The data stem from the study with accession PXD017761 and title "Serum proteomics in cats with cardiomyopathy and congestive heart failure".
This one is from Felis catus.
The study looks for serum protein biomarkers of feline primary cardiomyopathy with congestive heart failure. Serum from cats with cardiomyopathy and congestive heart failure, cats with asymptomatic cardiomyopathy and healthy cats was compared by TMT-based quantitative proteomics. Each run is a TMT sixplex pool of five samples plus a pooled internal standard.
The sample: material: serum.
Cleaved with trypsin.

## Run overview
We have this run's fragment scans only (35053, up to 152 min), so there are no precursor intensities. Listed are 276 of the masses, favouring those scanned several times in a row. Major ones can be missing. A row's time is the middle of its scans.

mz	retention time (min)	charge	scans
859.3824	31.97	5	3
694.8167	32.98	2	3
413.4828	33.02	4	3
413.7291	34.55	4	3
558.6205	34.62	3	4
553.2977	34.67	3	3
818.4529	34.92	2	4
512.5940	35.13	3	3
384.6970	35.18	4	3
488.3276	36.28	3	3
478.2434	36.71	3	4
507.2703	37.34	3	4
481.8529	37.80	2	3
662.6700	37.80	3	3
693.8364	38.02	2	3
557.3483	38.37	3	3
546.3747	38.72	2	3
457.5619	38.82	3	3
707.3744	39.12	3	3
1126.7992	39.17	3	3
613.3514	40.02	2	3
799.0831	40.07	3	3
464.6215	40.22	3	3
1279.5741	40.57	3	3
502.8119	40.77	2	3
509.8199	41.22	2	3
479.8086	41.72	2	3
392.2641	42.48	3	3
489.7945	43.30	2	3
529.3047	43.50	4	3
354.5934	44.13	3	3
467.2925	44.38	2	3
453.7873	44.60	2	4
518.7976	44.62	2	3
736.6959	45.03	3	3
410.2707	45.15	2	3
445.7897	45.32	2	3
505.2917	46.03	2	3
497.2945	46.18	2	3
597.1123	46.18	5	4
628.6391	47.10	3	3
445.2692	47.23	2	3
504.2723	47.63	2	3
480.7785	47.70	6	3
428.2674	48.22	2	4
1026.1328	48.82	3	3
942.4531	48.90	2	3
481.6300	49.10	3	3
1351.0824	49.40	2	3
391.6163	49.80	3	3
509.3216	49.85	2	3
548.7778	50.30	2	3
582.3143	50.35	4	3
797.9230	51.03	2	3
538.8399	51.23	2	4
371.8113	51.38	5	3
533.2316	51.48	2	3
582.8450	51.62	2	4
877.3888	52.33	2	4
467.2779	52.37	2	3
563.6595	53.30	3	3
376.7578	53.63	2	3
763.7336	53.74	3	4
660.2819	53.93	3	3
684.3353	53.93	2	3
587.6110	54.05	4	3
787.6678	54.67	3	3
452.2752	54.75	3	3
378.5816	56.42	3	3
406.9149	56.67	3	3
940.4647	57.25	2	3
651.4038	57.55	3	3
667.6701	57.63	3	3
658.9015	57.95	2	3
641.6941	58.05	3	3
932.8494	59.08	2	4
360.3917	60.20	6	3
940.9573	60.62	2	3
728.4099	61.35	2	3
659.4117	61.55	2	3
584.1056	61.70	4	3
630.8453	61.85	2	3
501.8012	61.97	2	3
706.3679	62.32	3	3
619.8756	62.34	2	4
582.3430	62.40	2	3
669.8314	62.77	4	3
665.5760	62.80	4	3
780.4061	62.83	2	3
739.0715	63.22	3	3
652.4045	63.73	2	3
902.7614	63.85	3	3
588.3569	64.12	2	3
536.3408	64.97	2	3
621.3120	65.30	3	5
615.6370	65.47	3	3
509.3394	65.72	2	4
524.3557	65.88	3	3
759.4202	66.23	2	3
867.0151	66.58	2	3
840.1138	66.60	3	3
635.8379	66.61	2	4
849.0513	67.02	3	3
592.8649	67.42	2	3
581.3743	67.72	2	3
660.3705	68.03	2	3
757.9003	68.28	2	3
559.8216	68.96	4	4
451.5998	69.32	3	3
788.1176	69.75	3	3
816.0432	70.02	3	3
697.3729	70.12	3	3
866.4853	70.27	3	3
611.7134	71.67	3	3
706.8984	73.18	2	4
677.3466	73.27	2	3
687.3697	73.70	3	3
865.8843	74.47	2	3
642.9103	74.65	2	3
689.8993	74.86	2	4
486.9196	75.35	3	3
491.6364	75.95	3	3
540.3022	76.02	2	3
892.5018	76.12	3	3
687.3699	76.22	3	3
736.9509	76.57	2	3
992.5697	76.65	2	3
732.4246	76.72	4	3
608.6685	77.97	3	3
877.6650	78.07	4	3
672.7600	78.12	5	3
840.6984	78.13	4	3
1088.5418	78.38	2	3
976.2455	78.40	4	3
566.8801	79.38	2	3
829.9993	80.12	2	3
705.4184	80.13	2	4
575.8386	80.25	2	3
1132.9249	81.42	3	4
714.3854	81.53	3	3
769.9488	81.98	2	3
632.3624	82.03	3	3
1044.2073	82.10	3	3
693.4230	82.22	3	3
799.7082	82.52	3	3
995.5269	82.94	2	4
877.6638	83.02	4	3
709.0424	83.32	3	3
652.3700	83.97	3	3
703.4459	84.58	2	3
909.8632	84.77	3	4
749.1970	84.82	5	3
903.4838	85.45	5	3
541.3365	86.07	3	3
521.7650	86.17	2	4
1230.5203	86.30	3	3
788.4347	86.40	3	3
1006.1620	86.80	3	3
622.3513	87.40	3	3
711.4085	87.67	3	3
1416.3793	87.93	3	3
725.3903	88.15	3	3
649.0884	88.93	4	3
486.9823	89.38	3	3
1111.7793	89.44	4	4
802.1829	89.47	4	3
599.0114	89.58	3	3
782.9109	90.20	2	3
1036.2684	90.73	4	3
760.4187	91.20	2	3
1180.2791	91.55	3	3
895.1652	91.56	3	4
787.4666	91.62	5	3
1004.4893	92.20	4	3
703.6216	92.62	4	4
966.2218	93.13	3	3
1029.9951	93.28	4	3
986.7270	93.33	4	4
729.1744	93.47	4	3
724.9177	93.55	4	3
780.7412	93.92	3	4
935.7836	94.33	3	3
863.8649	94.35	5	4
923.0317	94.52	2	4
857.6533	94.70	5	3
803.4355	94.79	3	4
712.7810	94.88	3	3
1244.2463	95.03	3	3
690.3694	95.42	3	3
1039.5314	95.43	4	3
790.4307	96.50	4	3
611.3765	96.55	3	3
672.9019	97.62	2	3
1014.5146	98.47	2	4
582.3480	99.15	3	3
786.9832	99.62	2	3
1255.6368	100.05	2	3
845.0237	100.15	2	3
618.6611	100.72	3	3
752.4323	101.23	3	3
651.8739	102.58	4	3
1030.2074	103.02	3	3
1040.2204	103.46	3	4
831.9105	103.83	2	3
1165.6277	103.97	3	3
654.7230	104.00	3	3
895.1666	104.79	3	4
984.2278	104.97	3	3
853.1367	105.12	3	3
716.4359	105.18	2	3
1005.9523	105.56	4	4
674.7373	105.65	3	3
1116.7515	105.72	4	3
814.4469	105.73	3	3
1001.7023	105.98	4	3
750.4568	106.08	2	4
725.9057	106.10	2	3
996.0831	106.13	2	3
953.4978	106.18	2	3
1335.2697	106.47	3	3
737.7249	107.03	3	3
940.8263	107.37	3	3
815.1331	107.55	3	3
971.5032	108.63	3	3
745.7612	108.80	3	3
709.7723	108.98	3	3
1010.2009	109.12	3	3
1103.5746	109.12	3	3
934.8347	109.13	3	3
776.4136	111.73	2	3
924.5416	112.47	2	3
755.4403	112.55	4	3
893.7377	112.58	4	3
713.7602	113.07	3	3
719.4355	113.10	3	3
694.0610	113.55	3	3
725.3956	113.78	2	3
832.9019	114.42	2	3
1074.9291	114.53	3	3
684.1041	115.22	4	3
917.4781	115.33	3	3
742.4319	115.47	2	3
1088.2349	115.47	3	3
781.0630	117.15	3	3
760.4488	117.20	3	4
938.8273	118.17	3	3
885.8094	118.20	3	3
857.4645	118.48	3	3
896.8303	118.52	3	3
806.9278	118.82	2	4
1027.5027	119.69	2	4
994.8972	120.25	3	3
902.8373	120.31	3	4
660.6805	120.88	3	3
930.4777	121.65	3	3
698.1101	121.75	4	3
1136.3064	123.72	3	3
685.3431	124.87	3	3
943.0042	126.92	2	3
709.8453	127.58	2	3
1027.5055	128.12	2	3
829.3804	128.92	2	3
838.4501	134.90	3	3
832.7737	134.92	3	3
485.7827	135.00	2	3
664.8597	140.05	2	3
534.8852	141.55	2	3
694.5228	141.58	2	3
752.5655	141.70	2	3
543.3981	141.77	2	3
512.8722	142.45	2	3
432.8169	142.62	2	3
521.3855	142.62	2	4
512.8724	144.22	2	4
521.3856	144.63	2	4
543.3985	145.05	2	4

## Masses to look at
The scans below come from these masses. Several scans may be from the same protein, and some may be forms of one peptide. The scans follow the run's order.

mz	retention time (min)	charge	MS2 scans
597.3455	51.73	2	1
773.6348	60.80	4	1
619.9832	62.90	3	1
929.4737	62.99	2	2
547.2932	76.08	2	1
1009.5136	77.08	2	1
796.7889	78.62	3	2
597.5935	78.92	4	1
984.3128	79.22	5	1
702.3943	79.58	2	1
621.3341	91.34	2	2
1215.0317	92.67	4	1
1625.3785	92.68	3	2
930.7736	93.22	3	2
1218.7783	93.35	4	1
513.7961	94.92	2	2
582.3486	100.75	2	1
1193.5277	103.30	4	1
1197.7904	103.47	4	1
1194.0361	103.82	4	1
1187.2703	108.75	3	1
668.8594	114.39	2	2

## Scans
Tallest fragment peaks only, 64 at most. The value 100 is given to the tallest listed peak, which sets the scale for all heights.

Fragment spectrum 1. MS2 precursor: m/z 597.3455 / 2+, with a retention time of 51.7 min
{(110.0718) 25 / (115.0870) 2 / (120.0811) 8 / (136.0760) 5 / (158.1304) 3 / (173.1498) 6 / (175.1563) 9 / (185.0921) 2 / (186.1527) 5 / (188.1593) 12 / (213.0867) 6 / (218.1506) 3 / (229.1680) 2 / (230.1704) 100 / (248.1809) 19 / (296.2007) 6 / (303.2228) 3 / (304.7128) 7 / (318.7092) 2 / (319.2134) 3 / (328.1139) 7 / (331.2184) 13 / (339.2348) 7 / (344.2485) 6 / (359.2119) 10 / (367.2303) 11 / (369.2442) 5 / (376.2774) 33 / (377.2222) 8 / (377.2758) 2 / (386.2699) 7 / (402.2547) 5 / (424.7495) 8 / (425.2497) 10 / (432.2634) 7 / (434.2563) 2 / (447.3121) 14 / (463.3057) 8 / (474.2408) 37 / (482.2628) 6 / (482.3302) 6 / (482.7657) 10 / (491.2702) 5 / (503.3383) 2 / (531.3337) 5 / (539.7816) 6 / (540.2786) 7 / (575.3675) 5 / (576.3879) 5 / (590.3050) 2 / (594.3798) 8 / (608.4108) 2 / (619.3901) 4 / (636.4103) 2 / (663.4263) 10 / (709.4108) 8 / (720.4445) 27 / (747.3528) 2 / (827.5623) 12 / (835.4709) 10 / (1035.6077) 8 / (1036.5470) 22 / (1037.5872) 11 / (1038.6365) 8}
Annotated peaks: y1 376.2774, y2 463.3057, y3 576.3879, y4 663.4263, y5 720.4445, y6 835.4709, b1 359.2119, b2 474.2408, a1 331.2184, whole tag 230.1704
Possible sequences:
1. (tmt)-EN(deam)GSLSK(tmt) | 0.99
From: Alpha-1-acid glycoprotein (ORM1, A0ABI7WZE4)

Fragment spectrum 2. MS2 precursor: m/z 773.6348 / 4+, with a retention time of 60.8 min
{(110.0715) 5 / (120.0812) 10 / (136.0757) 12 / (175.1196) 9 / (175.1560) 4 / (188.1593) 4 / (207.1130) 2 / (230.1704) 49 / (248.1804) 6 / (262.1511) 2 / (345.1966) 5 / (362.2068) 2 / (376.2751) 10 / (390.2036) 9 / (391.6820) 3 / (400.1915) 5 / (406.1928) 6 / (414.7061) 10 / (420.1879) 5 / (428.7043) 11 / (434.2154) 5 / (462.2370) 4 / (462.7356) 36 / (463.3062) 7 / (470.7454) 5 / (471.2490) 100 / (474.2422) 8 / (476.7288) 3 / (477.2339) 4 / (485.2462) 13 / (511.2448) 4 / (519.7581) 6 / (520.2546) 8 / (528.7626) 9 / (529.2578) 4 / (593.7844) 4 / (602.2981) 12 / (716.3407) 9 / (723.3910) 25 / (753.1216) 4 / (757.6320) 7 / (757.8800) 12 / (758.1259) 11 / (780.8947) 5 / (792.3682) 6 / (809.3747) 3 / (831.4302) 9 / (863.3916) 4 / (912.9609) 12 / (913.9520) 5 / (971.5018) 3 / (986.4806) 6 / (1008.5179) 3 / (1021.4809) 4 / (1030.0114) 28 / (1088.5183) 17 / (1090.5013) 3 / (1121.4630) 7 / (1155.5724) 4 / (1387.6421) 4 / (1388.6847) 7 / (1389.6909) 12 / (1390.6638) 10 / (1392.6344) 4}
Annotated peaks: y1 175.1196, y3 434.2154, y6 792.3682, y9 1088.5183, y10^2 723.3910, y11^2 780.8947, y12^2 831.4302, y13^2 912.9609, y15^2 1030.0114, b1 345.1966, b2 474.2422, b3 602.2981, b4 716.3407, p-CH4SO^4 757.6320, imm(F) 120.0812, imm(Y) 136.0757, whole tag 230.1704, p-CH4SO^4 M+1 757.8800, p-CH4SO^4 M+2 758.1259
Possible sequences:
1. (tmt)-DEQNM(ox)GLSFYTDK(tmt)PQATQEQMR | 0.90
From: Alpha-1-acid glycoprotein (ORM1, A0ABI7WZE4)

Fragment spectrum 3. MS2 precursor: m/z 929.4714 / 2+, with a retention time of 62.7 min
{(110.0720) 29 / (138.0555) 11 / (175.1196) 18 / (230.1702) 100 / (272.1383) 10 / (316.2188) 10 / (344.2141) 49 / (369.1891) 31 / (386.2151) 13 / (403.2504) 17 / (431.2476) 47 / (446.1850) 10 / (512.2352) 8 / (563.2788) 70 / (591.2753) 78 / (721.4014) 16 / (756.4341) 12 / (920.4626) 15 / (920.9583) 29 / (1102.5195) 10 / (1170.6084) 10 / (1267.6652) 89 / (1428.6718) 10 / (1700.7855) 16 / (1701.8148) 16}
Annotated peaks: y1 175.1196, y3 386.2151, y7 756.4341, y11 1170.6084, y12 1267.6652, b1 344.2141, b2 431.2476, b3 591.2753, b8 1102.5195, y2-NH3 272.1383, y3-NH3 369.1891, a1 316.2188, a2 403.2504, a3 563.2788, p-H2O^2 920.4626, p-NH3^2 920.9583, int PPTSE 512.2352, whole tag 230.1702
Possible sequences:
1. (tmt)-NSC(cam)PPTSELLGSPNR | 0.99
From: Glutathione peroxidase (GPX3, A0ABI7YDU6)

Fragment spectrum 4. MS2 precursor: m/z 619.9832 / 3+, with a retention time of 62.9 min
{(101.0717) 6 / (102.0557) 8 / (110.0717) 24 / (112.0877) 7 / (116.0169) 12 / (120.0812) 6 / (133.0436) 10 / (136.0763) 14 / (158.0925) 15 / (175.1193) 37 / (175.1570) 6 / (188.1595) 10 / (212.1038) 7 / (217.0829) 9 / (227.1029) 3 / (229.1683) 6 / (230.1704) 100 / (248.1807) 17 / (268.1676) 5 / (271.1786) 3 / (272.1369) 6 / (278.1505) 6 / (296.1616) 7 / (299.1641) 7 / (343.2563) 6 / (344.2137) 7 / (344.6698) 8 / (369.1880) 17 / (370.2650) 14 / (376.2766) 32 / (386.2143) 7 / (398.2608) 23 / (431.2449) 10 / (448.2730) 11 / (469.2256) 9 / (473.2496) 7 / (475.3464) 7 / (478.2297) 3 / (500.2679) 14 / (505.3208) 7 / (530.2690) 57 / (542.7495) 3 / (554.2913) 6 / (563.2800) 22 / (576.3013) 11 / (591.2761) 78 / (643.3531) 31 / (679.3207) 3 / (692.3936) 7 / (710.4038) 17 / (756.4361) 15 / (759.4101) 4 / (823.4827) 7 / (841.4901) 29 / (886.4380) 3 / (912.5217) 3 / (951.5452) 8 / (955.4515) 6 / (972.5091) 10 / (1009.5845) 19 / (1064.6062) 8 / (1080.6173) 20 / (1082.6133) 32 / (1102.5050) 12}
Same neutral mass as scan 3, in a different charge state and at about the same time. Shared peaks include scan 3's b1, b2, b3, b8, y1, y3 and y7.
Annotated peaks: y1 175.1193, y3 386.2143, y4 473.2496, y5 530.2690, y6 643.3531, y7 756.4361, y9 972.5091, b1 344.2137, b2 431.2449, b3 591.2761, b6 886.4380, b8 1102.5050, y1-NH3 158.0925, y2-NH3 272.1369, y3-NH3 369.1880, b7-H2O 955.4515, a3 563.2800, int PPT-H2O 278.1505, int PPT 296.1616, imm(E) 102.0557, imm(R-NH3) 112.0877, imm(C(cam)) 133.0436, whole tag 230.1704
Possible sequences:
1. (tmt)-NSC(cam)PPTSELLGSPNR | 0.99
From: Glutathione peroxidase (GPX3, A0ABI7YDU6)

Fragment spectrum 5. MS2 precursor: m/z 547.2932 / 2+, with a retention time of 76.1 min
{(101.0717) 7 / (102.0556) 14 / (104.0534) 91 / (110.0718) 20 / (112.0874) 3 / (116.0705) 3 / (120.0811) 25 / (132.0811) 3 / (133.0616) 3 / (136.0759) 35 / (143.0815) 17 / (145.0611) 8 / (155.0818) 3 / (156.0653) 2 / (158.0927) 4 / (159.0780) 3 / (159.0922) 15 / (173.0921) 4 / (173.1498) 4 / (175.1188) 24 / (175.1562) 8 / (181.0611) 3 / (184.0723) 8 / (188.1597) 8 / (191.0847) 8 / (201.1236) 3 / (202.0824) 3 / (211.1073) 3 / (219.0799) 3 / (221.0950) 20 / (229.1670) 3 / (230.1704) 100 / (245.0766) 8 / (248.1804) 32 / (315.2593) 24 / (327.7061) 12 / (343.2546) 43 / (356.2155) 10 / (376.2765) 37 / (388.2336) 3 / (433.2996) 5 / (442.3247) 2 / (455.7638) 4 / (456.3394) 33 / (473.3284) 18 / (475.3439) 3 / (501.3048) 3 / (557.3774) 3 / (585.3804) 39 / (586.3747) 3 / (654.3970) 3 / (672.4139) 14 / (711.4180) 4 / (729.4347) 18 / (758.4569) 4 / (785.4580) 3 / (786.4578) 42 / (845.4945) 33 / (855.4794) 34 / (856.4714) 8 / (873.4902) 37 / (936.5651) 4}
Annotated peaks: y2 221.0950, b1 343.2546, b2 456.3394, b3 585.3804, b4 672.4139, b5 729.4347, b6 786.4578, b7 873.4902, b4-H2O 654.3970, b5-H2O 711.4180, b7-H2O 855.4794, a1 315.2593, a6 758.4569, a7 845.4945, int SG 145.0611, int SGG-H2O 184.0723, int SM-CO 191.0847, int SGG 202.0824, int SM 219.0799, imm(E) 102.0556, imm(M) 104.0534, whole tag 230.1704
Possible sequences:
1. (tmt)-ILESGGSMA | 0.99
From: C-X-C motif chemokine (PPBP, A0ABI7X6W7)

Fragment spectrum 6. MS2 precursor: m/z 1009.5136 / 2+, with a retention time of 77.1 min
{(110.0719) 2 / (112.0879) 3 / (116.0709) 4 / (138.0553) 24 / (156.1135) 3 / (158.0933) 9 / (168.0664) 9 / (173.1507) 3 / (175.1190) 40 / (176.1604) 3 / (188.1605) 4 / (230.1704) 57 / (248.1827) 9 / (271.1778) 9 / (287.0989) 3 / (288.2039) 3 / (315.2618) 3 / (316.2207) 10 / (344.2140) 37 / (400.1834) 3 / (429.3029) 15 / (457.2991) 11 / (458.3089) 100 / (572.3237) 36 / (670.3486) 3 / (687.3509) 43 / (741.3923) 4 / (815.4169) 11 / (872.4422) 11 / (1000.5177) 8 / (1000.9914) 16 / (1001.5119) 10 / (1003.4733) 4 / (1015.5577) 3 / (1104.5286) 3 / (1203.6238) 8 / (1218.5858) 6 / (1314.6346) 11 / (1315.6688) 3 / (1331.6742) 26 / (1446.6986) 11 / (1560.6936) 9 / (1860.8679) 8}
Annotated peaks: y1 175.1190, y2 288.2039, y4 458.3089, y9 1015.5577, y11 1203.6238, y12 1331.6742, y13 1446.6986, b1 344.2140, b2 457.2991, b3 572.3237, b4 687.3509, b5 815.4169, b6 872.4422, b7 1003.4733, b8 1104.5286, b9 1218.5858, b12 1560.6936, y1-NH3 158.0933, y2-NH3 271.1778, y6-NH3 670.3486, b10-NH3 1314.6346, a1 316.2207, a2 429.3029, p-H2O^2 1000.5177, p-NH3^2 1000.9914, int NDG 287.0989, int INDG 400.1834, imm(R-NH3) 112.0879, whole tag 230.1704
Possible sequences:
1. (tmt)-NIDDQGMTNINDGLLR | 0.99
From: Inter-alpha-trypsin inhibitor heavy chain H3 (ITIH3, A0ABI8ADJ3)

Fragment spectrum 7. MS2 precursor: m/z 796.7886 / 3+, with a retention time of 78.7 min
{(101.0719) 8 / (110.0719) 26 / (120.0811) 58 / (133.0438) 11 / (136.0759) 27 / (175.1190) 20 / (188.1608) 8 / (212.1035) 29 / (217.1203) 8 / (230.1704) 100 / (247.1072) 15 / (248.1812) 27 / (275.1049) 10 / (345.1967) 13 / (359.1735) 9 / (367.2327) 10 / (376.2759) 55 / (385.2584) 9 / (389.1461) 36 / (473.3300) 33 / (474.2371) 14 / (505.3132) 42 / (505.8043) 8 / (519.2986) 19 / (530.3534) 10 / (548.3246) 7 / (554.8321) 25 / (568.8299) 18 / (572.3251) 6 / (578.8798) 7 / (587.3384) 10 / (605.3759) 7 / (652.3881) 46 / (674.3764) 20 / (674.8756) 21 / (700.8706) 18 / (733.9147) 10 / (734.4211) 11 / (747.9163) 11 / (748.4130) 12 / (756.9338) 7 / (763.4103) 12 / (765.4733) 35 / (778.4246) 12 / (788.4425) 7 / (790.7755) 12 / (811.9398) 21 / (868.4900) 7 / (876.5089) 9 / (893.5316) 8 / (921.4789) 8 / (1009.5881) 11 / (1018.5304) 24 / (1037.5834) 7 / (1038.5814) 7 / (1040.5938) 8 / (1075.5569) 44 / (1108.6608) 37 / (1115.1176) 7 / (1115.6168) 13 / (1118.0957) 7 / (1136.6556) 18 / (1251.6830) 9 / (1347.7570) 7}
Annotated peaks: y1 376.2759, y2 505.3132, y3 652.3881, y4 765.4733, y5 893.5316, y6 1040.5938, y8 1251.6830, b1 367.2327, b8 1037.5834, b8^2 519.2986, b9 1136.6556, b9^2 568.8299, b11 1347.7570, b11^2 674.3764, b12^2 747.9163, b13^2 811.9398, b14^2 868.4900, y5-NH3 876.5089, b3-NH3 605.3759, a8 1009.5881, a9 1108.6608, p-NH3^3 790.7755, int PGG 212.1035, int PNF 359.1735, imm(Q) 101.0719, imm(H) 110.0719, imm(F) 120.0811, whole tag 230.1704, b11^2 M+1 674.8756, b12^2 M+1 748.4130, b8 M+1 1038.5814
Possible sequences:
1. (tmt)-HVRPGGGFVPNFQLFEK(tmt) isolated at M+1 | 0.99
From: Glutathione peroxidase (GPX3, A0ABI7YDU6)

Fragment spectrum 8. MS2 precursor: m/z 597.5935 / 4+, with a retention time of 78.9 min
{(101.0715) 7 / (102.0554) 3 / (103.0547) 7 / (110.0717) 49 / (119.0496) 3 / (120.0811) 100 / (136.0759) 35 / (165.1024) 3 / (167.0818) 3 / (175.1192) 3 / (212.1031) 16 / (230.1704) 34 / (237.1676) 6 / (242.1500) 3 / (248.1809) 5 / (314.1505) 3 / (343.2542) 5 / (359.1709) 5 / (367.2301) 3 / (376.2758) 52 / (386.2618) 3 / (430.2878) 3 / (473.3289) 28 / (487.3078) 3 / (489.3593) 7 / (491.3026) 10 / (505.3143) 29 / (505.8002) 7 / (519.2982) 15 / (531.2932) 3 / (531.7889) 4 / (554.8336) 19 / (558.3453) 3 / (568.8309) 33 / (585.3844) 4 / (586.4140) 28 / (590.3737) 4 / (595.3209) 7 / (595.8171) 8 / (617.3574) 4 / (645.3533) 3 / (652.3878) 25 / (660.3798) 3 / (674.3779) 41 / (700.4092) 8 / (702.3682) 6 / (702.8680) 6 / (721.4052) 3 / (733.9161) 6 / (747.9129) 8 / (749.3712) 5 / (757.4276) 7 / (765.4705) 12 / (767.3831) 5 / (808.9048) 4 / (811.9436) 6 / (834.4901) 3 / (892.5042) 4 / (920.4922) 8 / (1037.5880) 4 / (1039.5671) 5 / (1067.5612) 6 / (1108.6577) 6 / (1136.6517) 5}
Annotated peaks: y1 376.2758, y2 505.3143, y3 652.3878, y4 765.4705, b1 367.2301, b8 1037.5880, b8^2 519.2982, b9 1136.6517, b9^2 568.8309, b10^2 617.3574, b11^2 674.3779, b12^2 747.9129, b13^2 811.9436, y2-H2O 487.3078, a9 1108.6577, int PN 212.1031, int QL 242.1500, int PNF 359.1709, imm(Q) 101.0715, imm(E) 102.0554, imm(H) 110.0717, imm(F) 120.0811, whole tag 230.1704
Possible sequences:
1. (tmt)-HVRPGGGFVPNFQLFEK(tmt) | 0.99
From: Glutathione peroxidase (GPX3, A0ABI7YDU6)

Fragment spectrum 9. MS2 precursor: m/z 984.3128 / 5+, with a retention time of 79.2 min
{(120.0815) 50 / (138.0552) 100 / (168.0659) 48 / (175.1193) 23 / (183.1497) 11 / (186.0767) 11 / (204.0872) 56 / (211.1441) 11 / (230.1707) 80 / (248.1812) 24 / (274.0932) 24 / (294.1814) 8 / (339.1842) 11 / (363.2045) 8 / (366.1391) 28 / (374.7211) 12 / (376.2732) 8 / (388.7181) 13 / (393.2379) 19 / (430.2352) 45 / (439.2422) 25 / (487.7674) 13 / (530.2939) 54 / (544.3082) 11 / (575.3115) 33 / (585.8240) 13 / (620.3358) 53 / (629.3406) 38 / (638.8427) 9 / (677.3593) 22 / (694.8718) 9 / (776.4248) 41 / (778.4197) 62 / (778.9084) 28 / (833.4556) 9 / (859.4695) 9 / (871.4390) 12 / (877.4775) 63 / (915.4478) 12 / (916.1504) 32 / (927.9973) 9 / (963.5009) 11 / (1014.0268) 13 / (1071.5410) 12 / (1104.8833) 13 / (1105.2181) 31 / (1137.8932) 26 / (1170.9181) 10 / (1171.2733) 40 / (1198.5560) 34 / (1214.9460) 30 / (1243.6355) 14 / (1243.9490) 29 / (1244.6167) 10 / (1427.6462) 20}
Annotated peaks: y1 175.1193, y5 575.3115, y9 915.4478, y12 1198.5560, y13^2 778.4197, y15^2 871.4390, y16^2 927.9973, y17^2 963.5009, y18^2 1014.0268, y27^3 1104.8833, y28^3 1137.8932, y29^3 1170.9181, y31^3 1243.6355, b1 393.2379, b2 530.2939, b3 677.3593, b3^2 339.1842, b4 776.4248, b4^2 388.7181, b5 877.4775, b5^2 439.2422, b6^2 487.7674, b7^2 544.3082, b5-H2O 859.4695, b5-H2O^2 430.2352, b8-H2O^2 585.8240, b9-H2O^2 629.3406, b10-H2O^2 694.8718, int PL-CO 183.1497, int PL 211.1441, imm(F) 120.0815, whole tag 230.1707, y27^3 M+1 1105.2181
Possible sequences:
1. (tmt)-YHFVTPLTSMVVTK(tmt)PEDNEDQTAIADK(tmt)PGEGPADTEVAR isolated at M+1 | 0.90
2. (tmt)-YHFVTPLTSMVVTK(tmt)PEDN(deam)EDQTAIADK(tmt)PGEGPADTEVAR | 0.05
From: Inter-alpha-trypsin inhibitor heavy chain H3 (ITIH3, A0ABI8ADJ3)

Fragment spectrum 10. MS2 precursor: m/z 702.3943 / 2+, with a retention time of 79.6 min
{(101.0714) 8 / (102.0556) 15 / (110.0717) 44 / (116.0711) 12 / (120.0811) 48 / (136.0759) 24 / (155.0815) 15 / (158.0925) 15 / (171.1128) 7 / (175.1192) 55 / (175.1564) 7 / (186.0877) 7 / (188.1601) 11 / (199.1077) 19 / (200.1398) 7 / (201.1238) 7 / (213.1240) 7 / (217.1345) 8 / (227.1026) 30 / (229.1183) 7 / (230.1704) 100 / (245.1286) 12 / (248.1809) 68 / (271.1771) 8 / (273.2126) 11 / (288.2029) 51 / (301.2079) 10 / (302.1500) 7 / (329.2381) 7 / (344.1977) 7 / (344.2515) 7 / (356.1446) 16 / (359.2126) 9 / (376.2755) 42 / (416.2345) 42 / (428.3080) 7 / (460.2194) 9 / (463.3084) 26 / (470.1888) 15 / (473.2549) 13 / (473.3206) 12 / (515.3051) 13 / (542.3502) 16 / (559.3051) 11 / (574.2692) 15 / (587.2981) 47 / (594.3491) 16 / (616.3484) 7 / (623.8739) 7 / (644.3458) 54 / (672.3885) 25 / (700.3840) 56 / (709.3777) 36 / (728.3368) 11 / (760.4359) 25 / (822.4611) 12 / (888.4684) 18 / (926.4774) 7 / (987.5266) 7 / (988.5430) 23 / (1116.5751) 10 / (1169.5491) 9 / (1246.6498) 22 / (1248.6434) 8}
Annotated peaks: y1 175.1192, y2 288.2029, y6 760.4359, y8 988.5430, b1 301.2079, b2 416.2345, b3 515.3051, b4 644.3458, b6 888.4684, b7 987.5266, b8 1116.5751, y1-NH3 158.0925, y2-NH3 271.1771, a1 273.2126, a4 616.3484, int PFV 344.1977, imm(E) 102.0556, imm(F) 120.0811, whole tag 230.1704
Possible sequences:
1. (tmt)-ADVEPFVELR | 0.99
From: C-X-C motif chemokine (PPBP, A0ABI7X6W7)

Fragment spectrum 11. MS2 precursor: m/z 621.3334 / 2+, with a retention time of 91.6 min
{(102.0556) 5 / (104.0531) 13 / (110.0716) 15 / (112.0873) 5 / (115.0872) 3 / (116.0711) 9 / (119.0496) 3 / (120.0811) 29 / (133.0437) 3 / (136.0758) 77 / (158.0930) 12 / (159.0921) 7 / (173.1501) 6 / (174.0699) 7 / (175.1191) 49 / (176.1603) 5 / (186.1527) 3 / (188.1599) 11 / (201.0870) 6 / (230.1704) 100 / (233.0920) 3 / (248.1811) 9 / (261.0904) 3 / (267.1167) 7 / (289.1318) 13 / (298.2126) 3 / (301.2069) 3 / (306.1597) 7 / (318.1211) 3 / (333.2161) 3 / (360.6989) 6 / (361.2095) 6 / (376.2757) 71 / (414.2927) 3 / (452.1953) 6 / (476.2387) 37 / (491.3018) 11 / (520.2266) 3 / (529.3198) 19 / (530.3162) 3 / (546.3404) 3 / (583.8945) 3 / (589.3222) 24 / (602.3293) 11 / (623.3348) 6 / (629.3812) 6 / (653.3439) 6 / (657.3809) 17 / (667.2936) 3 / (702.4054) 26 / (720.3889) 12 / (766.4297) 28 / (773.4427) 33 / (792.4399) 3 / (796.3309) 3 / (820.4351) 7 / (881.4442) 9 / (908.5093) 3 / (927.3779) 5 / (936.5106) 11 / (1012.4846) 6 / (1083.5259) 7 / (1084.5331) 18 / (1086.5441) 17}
Annotated peaks: y1 175.1191, y2 306.1597, y5 653.3439, y6 766.4297, b1 361.2095, b2 476.2387, b3 589.3222, b4 702.4054, b5 773.4427, b6 936.5106, y1-NH3 158.0930, y2-NH3 289.1318, y3-NH3 452.1953, a1 333.2161, a6 908.5093, int ILA 298.2126, imm(M) 104.0531, imm(R-NH3) 112.0873, imm(Y) 136.0758, whole tag 230.1704
Possible sequences:
1. (tmt)-MDILAYMR | 0.99
From: Glutathione peroxidase (GPX3, A0ABI7YDU6)

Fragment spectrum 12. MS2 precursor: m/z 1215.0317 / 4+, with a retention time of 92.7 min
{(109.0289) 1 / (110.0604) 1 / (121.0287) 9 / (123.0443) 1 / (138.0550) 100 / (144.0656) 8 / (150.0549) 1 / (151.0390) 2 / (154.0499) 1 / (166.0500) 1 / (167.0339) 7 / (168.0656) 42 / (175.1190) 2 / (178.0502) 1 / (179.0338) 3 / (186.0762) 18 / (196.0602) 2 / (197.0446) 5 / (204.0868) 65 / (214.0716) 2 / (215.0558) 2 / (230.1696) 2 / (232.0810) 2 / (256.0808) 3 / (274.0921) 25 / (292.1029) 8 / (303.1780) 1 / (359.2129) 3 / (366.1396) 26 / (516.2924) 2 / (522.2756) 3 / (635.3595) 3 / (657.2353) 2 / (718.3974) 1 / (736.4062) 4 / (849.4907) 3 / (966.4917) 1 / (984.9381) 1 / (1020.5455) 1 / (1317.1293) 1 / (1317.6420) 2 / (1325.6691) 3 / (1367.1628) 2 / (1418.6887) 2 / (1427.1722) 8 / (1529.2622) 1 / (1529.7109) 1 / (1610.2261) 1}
Annotated peaks: none made
Possible sequences: unknown

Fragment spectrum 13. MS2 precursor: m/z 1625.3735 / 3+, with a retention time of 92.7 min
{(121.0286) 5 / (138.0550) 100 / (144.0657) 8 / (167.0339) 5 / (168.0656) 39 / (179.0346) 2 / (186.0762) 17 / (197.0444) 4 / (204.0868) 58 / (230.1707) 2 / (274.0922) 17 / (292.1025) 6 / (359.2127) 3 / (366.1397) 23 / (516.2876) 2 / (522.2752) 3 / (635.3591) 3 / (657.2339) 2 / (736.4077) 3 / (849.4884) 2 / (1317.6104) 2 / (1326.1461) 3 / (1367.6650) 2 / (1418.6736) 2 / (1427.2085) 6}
Annotated peaks: none made
Possible sequences: no confident match

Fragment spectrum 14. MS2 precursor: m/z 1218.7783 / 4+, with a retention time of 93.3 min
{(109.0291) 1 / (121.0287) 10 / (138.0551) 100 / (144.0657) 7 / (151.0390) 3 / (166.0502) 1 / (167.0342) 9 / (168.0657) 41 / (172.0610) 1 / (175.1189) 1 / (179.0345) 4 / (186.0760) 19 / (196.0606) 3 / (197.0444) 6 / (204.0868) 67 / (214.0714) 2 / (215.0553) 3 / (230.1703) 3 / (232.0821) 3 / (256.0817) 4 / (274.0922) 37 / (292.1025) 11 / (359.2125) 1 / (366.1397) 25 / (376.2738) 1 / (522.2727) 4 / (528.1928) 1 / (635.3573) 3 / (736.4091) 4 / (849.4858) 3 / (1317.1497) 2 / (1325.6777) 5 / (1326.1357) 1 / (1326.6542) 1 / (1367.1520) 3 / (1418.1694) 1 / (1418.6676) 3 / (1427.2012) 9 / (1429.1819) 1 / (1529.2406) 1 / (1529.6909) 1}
Annotated peaks: y1 175.1189, b1 359.2125, b2 522.2727, b3 635.3573, b4 736.4091, b5 849.4858, HexNAc fragment oxonium 138.0551, HexNAc fragment oxonium 144.0657, HexNAc-2H2O oxonium 168.0657, HexNAc-H2O oxonium 186.0760, HexNAc oxonium 204.0868, NeuAc-H2O oxonium 274.0922, NeuAc oxonium 292.1025, HexHexNAc oxonium 366.1397, Hex2HexNAc oxonium 528.1928, Y0^2 1325.6777, Y1^2 1427.2012, whole tag 230.1703
Possible sequences:
1. (tmt)-EYLTIGNQC(cam)VYNSSYLNVQR carrying about 2222 Da of N-glycan of unsettled composition | 0.90
From: Alpha-1-acid glycoprotein (ORM1, A0ABI7WZE4)

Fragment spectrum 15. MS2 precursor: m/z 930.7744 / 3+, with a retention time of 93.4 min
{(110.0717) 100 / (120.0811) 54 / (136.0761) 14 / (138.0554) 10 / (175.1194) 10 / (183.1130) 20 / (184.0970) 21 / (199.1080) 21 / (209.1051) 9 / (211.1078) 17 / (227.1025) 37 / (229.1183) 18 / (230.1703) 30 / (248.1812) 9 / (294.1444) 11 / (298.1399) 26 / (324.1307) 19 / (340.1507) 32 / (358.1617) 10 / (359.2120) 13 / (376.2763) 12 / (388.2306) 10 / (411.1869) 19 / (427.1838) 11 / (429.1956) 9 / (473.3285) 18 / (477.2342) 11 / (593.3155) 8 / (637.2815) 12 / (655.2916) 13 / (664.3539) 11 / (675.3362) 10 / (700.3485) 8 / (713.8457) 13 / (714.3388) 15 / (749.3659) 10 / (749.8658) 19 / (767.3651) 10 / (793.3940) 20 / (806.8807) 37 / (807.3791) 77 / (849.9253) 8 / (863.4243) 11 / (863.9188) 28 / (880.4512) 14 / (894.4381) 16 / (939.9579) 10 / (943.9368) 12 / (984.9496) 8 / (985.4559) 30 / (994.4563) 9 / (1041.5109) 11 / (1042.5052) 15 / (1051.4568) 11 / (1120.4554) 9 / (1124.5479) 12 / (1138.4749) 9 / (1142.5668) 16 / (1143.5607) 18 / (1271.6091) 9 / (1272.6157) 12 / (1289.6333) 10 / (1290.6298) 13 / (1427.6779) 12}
Annotated peaks: y1 175.1194, y3 388.2306, y6 767.3651, y7 880.4512, y12^2 713.8457, b2 477.2342, b4 675.3362, b8 1138.4749, y6-H2O 749.3659, y7-NH3 863.4243, b8-H2O 1120.4554, imm(F) 120.0811, imm(Y) 136.0761, whole tag 230.1703
Possible sequences:
1. (tmt)-SC(cam)PTC(cam)TDSLLNGDFIITYDVNR | 0.85
From: Inter-alpha-trypsin inhibitor heavy chain H3 (ITIH3, A0ABI8ADJ3)

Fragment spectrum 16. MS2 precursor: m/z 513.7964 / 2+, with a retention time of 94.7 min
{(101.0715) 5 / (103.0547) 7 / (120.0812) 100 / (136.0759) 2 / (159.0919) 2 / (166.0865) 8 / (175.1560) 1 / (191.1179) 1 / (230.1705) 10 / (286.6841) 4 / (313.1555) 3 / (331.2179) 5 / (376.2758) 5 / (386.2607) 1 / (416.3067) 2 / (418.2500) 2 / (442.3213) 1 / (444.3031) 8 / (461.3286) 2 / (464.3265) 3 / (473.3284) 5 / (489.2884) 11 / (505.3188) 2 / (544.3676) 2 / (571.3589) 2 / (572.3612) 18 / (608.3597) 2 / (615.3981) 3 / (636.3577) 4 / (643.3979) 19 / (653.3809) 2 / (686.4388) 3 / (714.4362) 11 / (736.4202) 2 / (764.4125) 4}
Annotated peaks: y1 166.0865, y2 313.1555, b1 331.2179, b2 444.3031, b3 572.3612, b4 643.3979, b5 714.4362, a2 416.3067, a3 544.3676, a5 686.4388, imm(Q) 101.0715, imm(F) 120.0812, whole tag 230.1705
Possible sequences:
1. (tmt)-TIQAAFF | 0.99
From: Alpha-1-acid glycoprotein (ORM1, A0ABI7WZE4)

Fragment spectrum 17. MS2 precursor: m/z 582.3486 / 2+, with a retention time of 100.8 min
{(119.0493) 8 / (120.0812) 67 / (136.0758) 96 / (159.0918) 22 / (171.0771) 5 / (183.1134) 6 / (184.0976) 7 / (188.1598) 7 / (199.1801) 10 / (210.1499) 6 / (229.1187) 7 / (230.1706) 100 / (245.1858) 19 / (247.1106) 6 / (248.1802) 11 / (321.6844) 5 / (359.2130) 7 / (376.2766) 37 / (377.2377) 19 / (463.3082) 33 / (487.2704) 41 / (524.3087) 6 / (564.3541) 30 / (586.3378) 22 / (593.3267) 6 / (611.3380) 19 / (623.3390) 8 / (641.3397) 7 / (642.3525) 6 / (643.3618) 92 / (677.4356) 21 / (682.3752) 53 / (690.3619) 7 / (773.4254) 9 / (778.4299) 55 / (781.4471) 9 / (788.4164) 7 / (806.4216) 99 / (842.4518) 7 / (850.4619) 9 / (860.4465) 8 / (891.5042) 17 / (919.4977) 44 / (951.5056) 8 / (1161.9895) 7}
Annotated peaks: y2 245.1858, b1 359.2130, b2 487.2704, b3 586.3378, b4 643.3618, b5 806.4216, b6 919.4977, b5-H2O 788.4164, a5 778.4299, imm(Y) 136.0758, whole tag 230.1706
Possible sequences:
1. (tmt)-EQVGYLLL | 0.98
From: Alpha-1-acid glycoprotein (ORM1, A0ABI7WZE4)

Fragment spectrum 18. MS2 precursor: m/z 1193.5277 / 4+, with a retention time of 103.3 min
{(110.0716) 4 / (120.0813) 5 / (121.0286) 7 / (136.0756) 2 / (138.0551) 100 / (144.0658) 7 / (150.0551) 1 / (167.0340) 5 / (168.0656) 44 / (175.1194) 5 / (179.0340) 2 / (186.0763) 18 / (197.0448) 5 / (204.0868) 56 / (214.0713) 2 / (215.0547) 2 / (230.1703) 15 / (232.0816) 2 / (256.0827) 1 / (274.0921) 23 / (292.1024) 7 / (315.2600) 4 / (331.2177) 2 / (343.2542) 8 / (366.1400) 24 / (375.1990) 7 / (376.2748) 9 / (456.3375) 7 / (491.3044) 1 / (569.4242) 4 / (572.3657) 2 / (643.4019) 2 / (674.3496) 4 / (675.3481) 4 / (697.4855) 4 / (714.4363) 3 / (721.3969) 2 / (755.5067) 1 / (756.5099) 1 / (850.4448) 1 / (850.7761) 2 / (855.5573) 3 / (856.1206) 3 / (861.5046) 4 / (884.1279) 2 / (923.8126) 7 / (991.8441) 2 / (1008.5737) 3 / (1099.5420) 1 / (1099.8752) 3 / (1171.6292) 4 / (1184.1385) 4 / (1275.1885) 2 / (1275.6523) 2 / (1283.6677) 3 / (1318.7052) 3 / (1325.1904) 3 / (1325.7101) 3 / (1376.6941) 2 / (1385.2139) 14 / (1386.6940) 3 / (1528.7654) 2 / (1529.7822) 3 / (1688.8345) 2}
Annotated peaks: y1 376.2748, y2 491.3044, y4 721.3969, b1 331.2177, b3 572.3657, b4 643.4019, b5 714.4363, b6 861.5046, b7 1008.5737, b8 1171.6292, b9 1318.7052, y11-NH3 1688.8345, HexNAc fragment oxonium 138.0551, HexNAc fragment oxonium 144.0658, HexNAc-2H2O oxonium 168.0656, HexNAc-H2O oxonium 186.0763, HexNAc oxonium 204.0868, NeuAc-H2O oxonium 274.0921, NeuAc oxonium 292.1024, HexHexNAc oxonium 366.1400, Y0^3 856.1206, Y1^3 923.8126, Y4^3 1099.5420, Y0^2 1283.6677, Y1^2 1385.2139, imm(H) 110.0716, imm(F) 120.0813, imm(Y) 136.0756, whole tag 230.1703, Y4^3 M+1 1099.8752
Possible sequences:
1. (tmt)-TIQAAFFYFHIN(HexNAc4Hex5NeuAc2)YTEDK(tmt) | 0.90
From: Alpha-1-acid glycoprotein (ORM1, A0ABI7WZE4)

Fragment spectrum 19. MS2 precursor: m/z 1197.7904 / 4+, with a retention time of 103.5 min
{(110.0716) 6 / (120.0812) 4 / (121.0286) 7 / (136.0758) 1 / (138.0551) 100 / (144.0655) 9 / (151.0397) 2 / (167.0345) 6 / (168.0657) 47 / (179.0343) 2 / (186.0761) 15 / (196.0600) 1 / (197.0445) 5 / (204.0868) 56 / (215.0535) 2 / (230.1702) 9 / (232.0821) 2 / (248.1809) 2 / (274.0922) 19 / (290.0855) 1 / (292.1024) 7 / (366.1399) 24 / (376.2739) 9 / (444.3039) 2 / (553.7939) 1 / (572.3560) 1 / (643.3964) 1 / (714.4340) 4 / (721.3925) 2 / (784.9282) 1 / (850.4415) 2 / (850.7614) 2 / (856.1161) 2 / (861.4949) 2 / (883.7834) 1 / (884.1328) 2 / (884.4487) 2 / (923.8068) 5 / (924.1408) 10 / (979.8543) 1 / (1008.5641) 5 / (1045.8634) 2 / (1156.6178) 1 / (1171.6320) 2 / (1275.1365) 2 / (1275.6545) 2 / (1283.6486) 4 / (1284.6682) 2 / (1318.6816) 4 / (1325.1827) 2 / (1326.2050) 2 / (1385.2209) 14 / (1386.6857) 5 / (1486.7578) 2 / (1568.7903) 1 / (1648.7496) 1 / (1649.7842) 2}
Annotated peaks: y1 376.2739, y4 721.3925, y5 884.4487, b2 444.3039, b3 572.3560, b4 643.3964, b5 714.4340, b6 861.4949, b7 1008.5641, b8 1171.6320, b9 1318.6816, b11^2 784.9282, HexNAc fragment oxonium 138.0551, HexNAc fragment oxonium 144.0655, HexNAc-2H2O oxonium 168.0657, HexNAc-H2O oxonium 186.0761, HexNAc oxonium 204.0868, NeuAc-H2O oxonium 274.0922, NeuAc oxonium 292.1024, HexHexNAc oxonium 366.1399, Y0^3 856.1161, Y1^3 923.8068, Y0^2 1283.6486, Y1^2 1385.2209, Y2^2 1486.7578, imm(H) 110.0716, imm(F) 120.0812, imm(Y) 136.0758, whole tag 230.1702, Y1^3 M+1 924.1408
Possible sequences:
1. (tmt)-TIQAAFFYFHINYTEDK(tmt) carrying about 2222 Da of N-glycan of unsettled composition | 0.90
From: Alpha-1-acid glycoprotein (ORM1, A0ABI7WZE4)

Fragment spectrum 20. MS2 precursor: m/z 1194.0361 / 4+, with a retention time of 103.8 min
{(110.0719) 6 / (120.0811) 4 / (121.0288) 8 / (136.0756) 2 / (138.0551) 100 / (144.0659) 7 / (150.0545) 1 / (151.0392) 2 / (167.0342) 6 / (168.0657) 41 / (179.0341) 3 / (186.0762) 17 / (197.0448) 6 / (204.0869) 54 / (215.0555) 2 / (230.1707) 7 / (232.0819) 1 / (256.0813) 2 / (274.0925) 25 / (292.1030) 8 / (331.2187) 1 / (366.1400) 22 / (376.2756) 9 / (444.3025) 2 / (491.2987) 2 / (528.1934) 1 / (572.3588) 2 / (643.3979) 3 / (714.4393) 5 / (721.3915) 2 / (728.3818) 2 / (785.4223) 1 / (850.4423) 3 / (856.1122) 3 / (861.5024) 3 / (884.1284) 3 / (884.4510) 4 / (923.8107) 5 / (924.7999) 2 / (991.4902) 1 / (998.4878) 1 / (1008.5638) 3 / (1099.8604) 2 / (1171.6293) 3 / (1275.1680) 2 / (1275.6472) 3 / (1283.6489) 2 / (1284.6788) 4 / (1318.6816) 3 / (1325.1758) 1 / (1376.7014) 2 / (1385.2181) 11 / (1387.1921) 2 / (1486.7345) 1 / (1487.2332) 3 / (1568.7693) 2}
Annotated peaks: y1 376.2756, y2 491.2987, y4 721.3915, y5 884.4510, y6 998.4878, b1 331.2187, b2 444.3025, b3 572.3588, b4 643.3979, b5 714.4393, b6 861.5024, b7 1008.5638, b8 1171.6293, b9 1318.6816, b10^2 728.3818, HexNAc fragment oxonium 138.0551, HexNAc fragment oxonium 144.0659, HexNAc-2H2O oxonium 168.0657, HexNAc-H2O oxonium 186.0762, HexNAc oxonium 204.0869, NeuAc-H2O oxonium 274.0925, NeuAc oxonium 292.1030, HexHexNAc oxonium 366.1400, Hex2HexNAc oxonium 528.1934, Y0^3 856.1122, Y1^3 923.8107, Y2^3 991.4902, Y0^2 1283.6489, Y1^2 1385.2181, Y2^2 1486.7345, imm(H) 110.0719, imm(F) 120.0811, imm(Y) 136.0756, whole tag 230.1707, Y2^2 M+1 1487.2332
Possible sequences:
1. (tmt)-TIQAAFFYFHIN(HexNAc4Hex5NeuAc2)YTEDK(tmt) isolated at M+2 | 0.90
From: Alpha-1-acid glycoprotein (ORM1, A0ABI7WZE4)

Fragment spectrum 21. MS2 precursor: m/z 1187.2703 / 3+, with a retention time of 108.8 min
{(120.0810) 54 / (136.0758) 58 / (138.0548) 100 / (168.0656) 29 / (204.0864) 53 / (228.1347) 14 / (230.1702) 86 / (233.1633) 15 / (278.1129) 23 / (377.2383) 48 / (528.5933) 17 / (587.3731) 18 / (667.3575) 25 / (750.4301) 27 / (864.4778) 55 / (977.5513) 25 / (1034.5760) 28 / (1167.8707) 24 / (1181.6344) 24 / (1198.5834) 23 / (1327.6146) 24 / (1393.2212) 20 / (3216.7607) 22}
Annotated peaks: y6 667.3575, y11 1198.5834, y12 1327.6146, b1 377.2383, b3 587.3731, b4 750.4301, b5 864.4778, b6 977.5513, b7 1034.5760, b8 1181.6344, int YN 278.1129, imm(F) 120.0810, imm(Y) 136.0758
Possible sequences:
1. (tmt)-FPLYNLGFGNNLNYNFLESMALENHGLAR isolated at M+2 | 0.80
From: Inter-alpha-trypsin inhibitor heavy chain H3 (ITIH3, A0ABI8ADJ3), if the peptide is right

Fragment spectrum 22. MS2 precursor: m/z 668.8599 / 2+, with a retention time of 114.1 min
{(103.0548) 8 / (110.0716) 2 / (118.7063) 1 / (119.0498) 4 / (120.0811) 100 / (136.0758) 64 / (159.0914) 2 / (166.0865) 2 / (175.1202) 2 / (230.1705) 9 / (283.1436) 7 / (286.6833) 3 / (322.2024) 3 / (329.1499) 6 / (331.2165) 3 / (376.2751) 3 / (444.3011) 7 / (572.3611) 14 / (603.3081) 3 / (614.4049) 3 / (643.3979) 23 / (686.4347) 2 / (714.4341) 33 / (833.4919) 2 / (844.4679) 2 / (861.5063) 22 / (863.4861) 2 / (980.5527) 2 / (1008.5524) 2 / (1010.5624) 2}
Relative to scan 16, this peptide measures about 310.13 Da heavier. Recurring here: that scan's b1, b2, b3, b4, b5 and y1.
Annotated peaks: y1 166.0865, y2 329.1499, b1 331.2165, b2 444.3011, b3 572.3611, b4 643.3979, b5 714.4341, b6 861.5063, imm(F) 120.0811, imm(Y) 136.0758, whole tag 230.1705
Possible sequences:
1. (tmt)-TIQAAFFYF | 0.99
From: Alpha-1-acid glycoprotein (ORM1, A0ABI7WZE4)

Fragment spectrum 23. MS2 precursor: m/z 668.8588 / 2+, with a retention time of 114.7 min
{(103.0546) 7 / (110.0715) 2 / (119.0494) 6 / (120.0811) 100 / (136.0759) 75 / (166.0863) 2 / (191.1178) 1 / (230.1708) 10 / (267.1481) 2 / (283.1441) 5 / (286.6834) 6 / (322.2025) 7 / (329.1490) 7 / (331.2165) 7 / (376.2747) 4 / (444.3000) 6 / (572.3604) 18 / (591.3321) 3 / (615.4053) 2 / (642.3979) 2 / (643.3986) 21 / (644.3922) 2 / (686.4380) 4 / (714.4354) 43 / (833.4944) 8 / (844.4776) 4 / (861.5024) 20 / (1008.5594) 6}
The same precursor as scan 22. Shared peaks include that scan's b1, b2, b3, b4, b5, b6, y1 and y2.
Annotated peaks: y1 166.0863, y2 329.1490, b1 331.2165, b2 444.3000, b3 572.3604, b4 643.3986, b5 714.4354, b6 861.5024, b7 1008.5594, b6-NH3 844.4776, a4 615.4053, a5 686.4380, imm(F) 120.0811, imm(Y) 136.0759, whole tag 230.1708
Possible sequences:
1. (tmt)-TIQAAFFYF | 0.99
From: Alpha-1-acid glycoprotein (ORM1, A0ABI7WZE4)

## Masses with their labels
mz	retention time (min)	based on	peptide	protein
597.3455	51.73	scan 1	(tmt)-EN(deam)GSLSK(tmt)	ORM1
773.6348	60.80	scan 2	(tmt)-DEQNM(ox)GLSFYTDK(tmt)PQATQEQMR	ORM1
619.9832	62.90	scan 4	(tmt)-NSC(cam)PPTSELLGSPNR	GPX3
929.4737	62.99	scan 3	(tmt)-NSC(cam)PPTSELLGSPNR	GPX3
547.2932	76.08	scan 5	(tmt)-ILESGGSMA	PPBP
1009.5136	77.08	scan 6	(tmt)-NIDDQGMTNINDGLLR	ITIH3
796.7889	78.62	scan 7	(tmt)-HVRPGGGFVPNFQLFEK(tmt) isolated at M+1	GPX3
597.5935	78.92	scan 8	(tmt)-HVRPGGGFVPNFQLFEK(tmt)	GPX3
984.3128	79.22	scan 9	(tmt)-YHFVTPLTSMVVTK(tmt)PEDNEDQTAIADK(tmt)PGEGPADTEVAR isolated at M+1	ITIH3
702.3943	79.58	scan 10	(tmt)-ADVEPFVELR	PPBP
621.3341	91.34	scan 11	(tmt)-MDILAYMR	GPX3
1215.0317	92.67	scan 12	no label	-
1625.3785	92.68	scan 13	no label	-
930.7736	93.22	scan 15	(tmt)-SC(cam)PTC(cam)TDSLLNGDFIITYDVNR	ITIH3
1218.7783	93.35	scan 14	(tmt)-EYLTIGNQC(cam)VYNSSYLNVQR plus an N-glycan near 2222 Da; its composition is open	ORM1
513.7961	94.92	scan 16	(tmt)-TIQAAFF	ORM1
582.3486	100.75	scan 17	(tmt)-EQVGYLLL	ORM1
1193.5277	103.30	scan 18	(tmt)-TIQAAFFYFHIN(HexNAc4Hex5NeuAc2)YTEDK(tmt)	ORM1
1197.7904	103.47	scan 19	(tmt)-TIQAAFFYFHINYTEDK(tmt) carrying about 2222 Da of N-glycan of unsettled composition	ORM1
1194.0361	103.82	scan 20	(tmt)-TIQAAFFYFHIN(HexNAc4Hex5NeuAc2)YTEDK(tmt) isolated at M+2	ORM1
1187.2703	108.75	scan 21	(tmt)-FPLYNLGFGNNLNYNFLESMALENHGLAR isolated at M+2 (uncertain)	ITIH3, if the peptide is right
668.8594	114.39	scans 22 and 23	(tmt)-TIQAAFFYF	ORM1

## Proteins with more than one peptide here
- Scans 1, 2, 14, 16, 17, 18, 19, 20, 22 and 23: 7 peptides of Alpha-1-acid glycoprotein (ORM1, A0ABI7WZE4). These scans cover residues 61-77, 82-108, 114-121 and 136-157 of its 201 residues.
- Scans 3, 4, 7, 8 and 11: 3 peptides of Glutathione peroxidase (GPX3, A0ABI7YDU6). These scans cover residues 120-136, 153-167 and 208-215 of its 225 residues.
- Scans 5 and 10: 2 peptides of C-X-C motif chemokine (PPBP, A0ABI7X6W7). These scans cover residues 40-49 and 107-115 of its 115 residues.
- Scans 6, 9 and 15: 3 peptides of Inter-alpha-trypsin inhibitor heavy chain H3 (ITIH3, A0ABI8ADJ3). These scans cover residues 228-249, 346-361 and 585-623 of its 884 residues. Scan 21 may belong here too.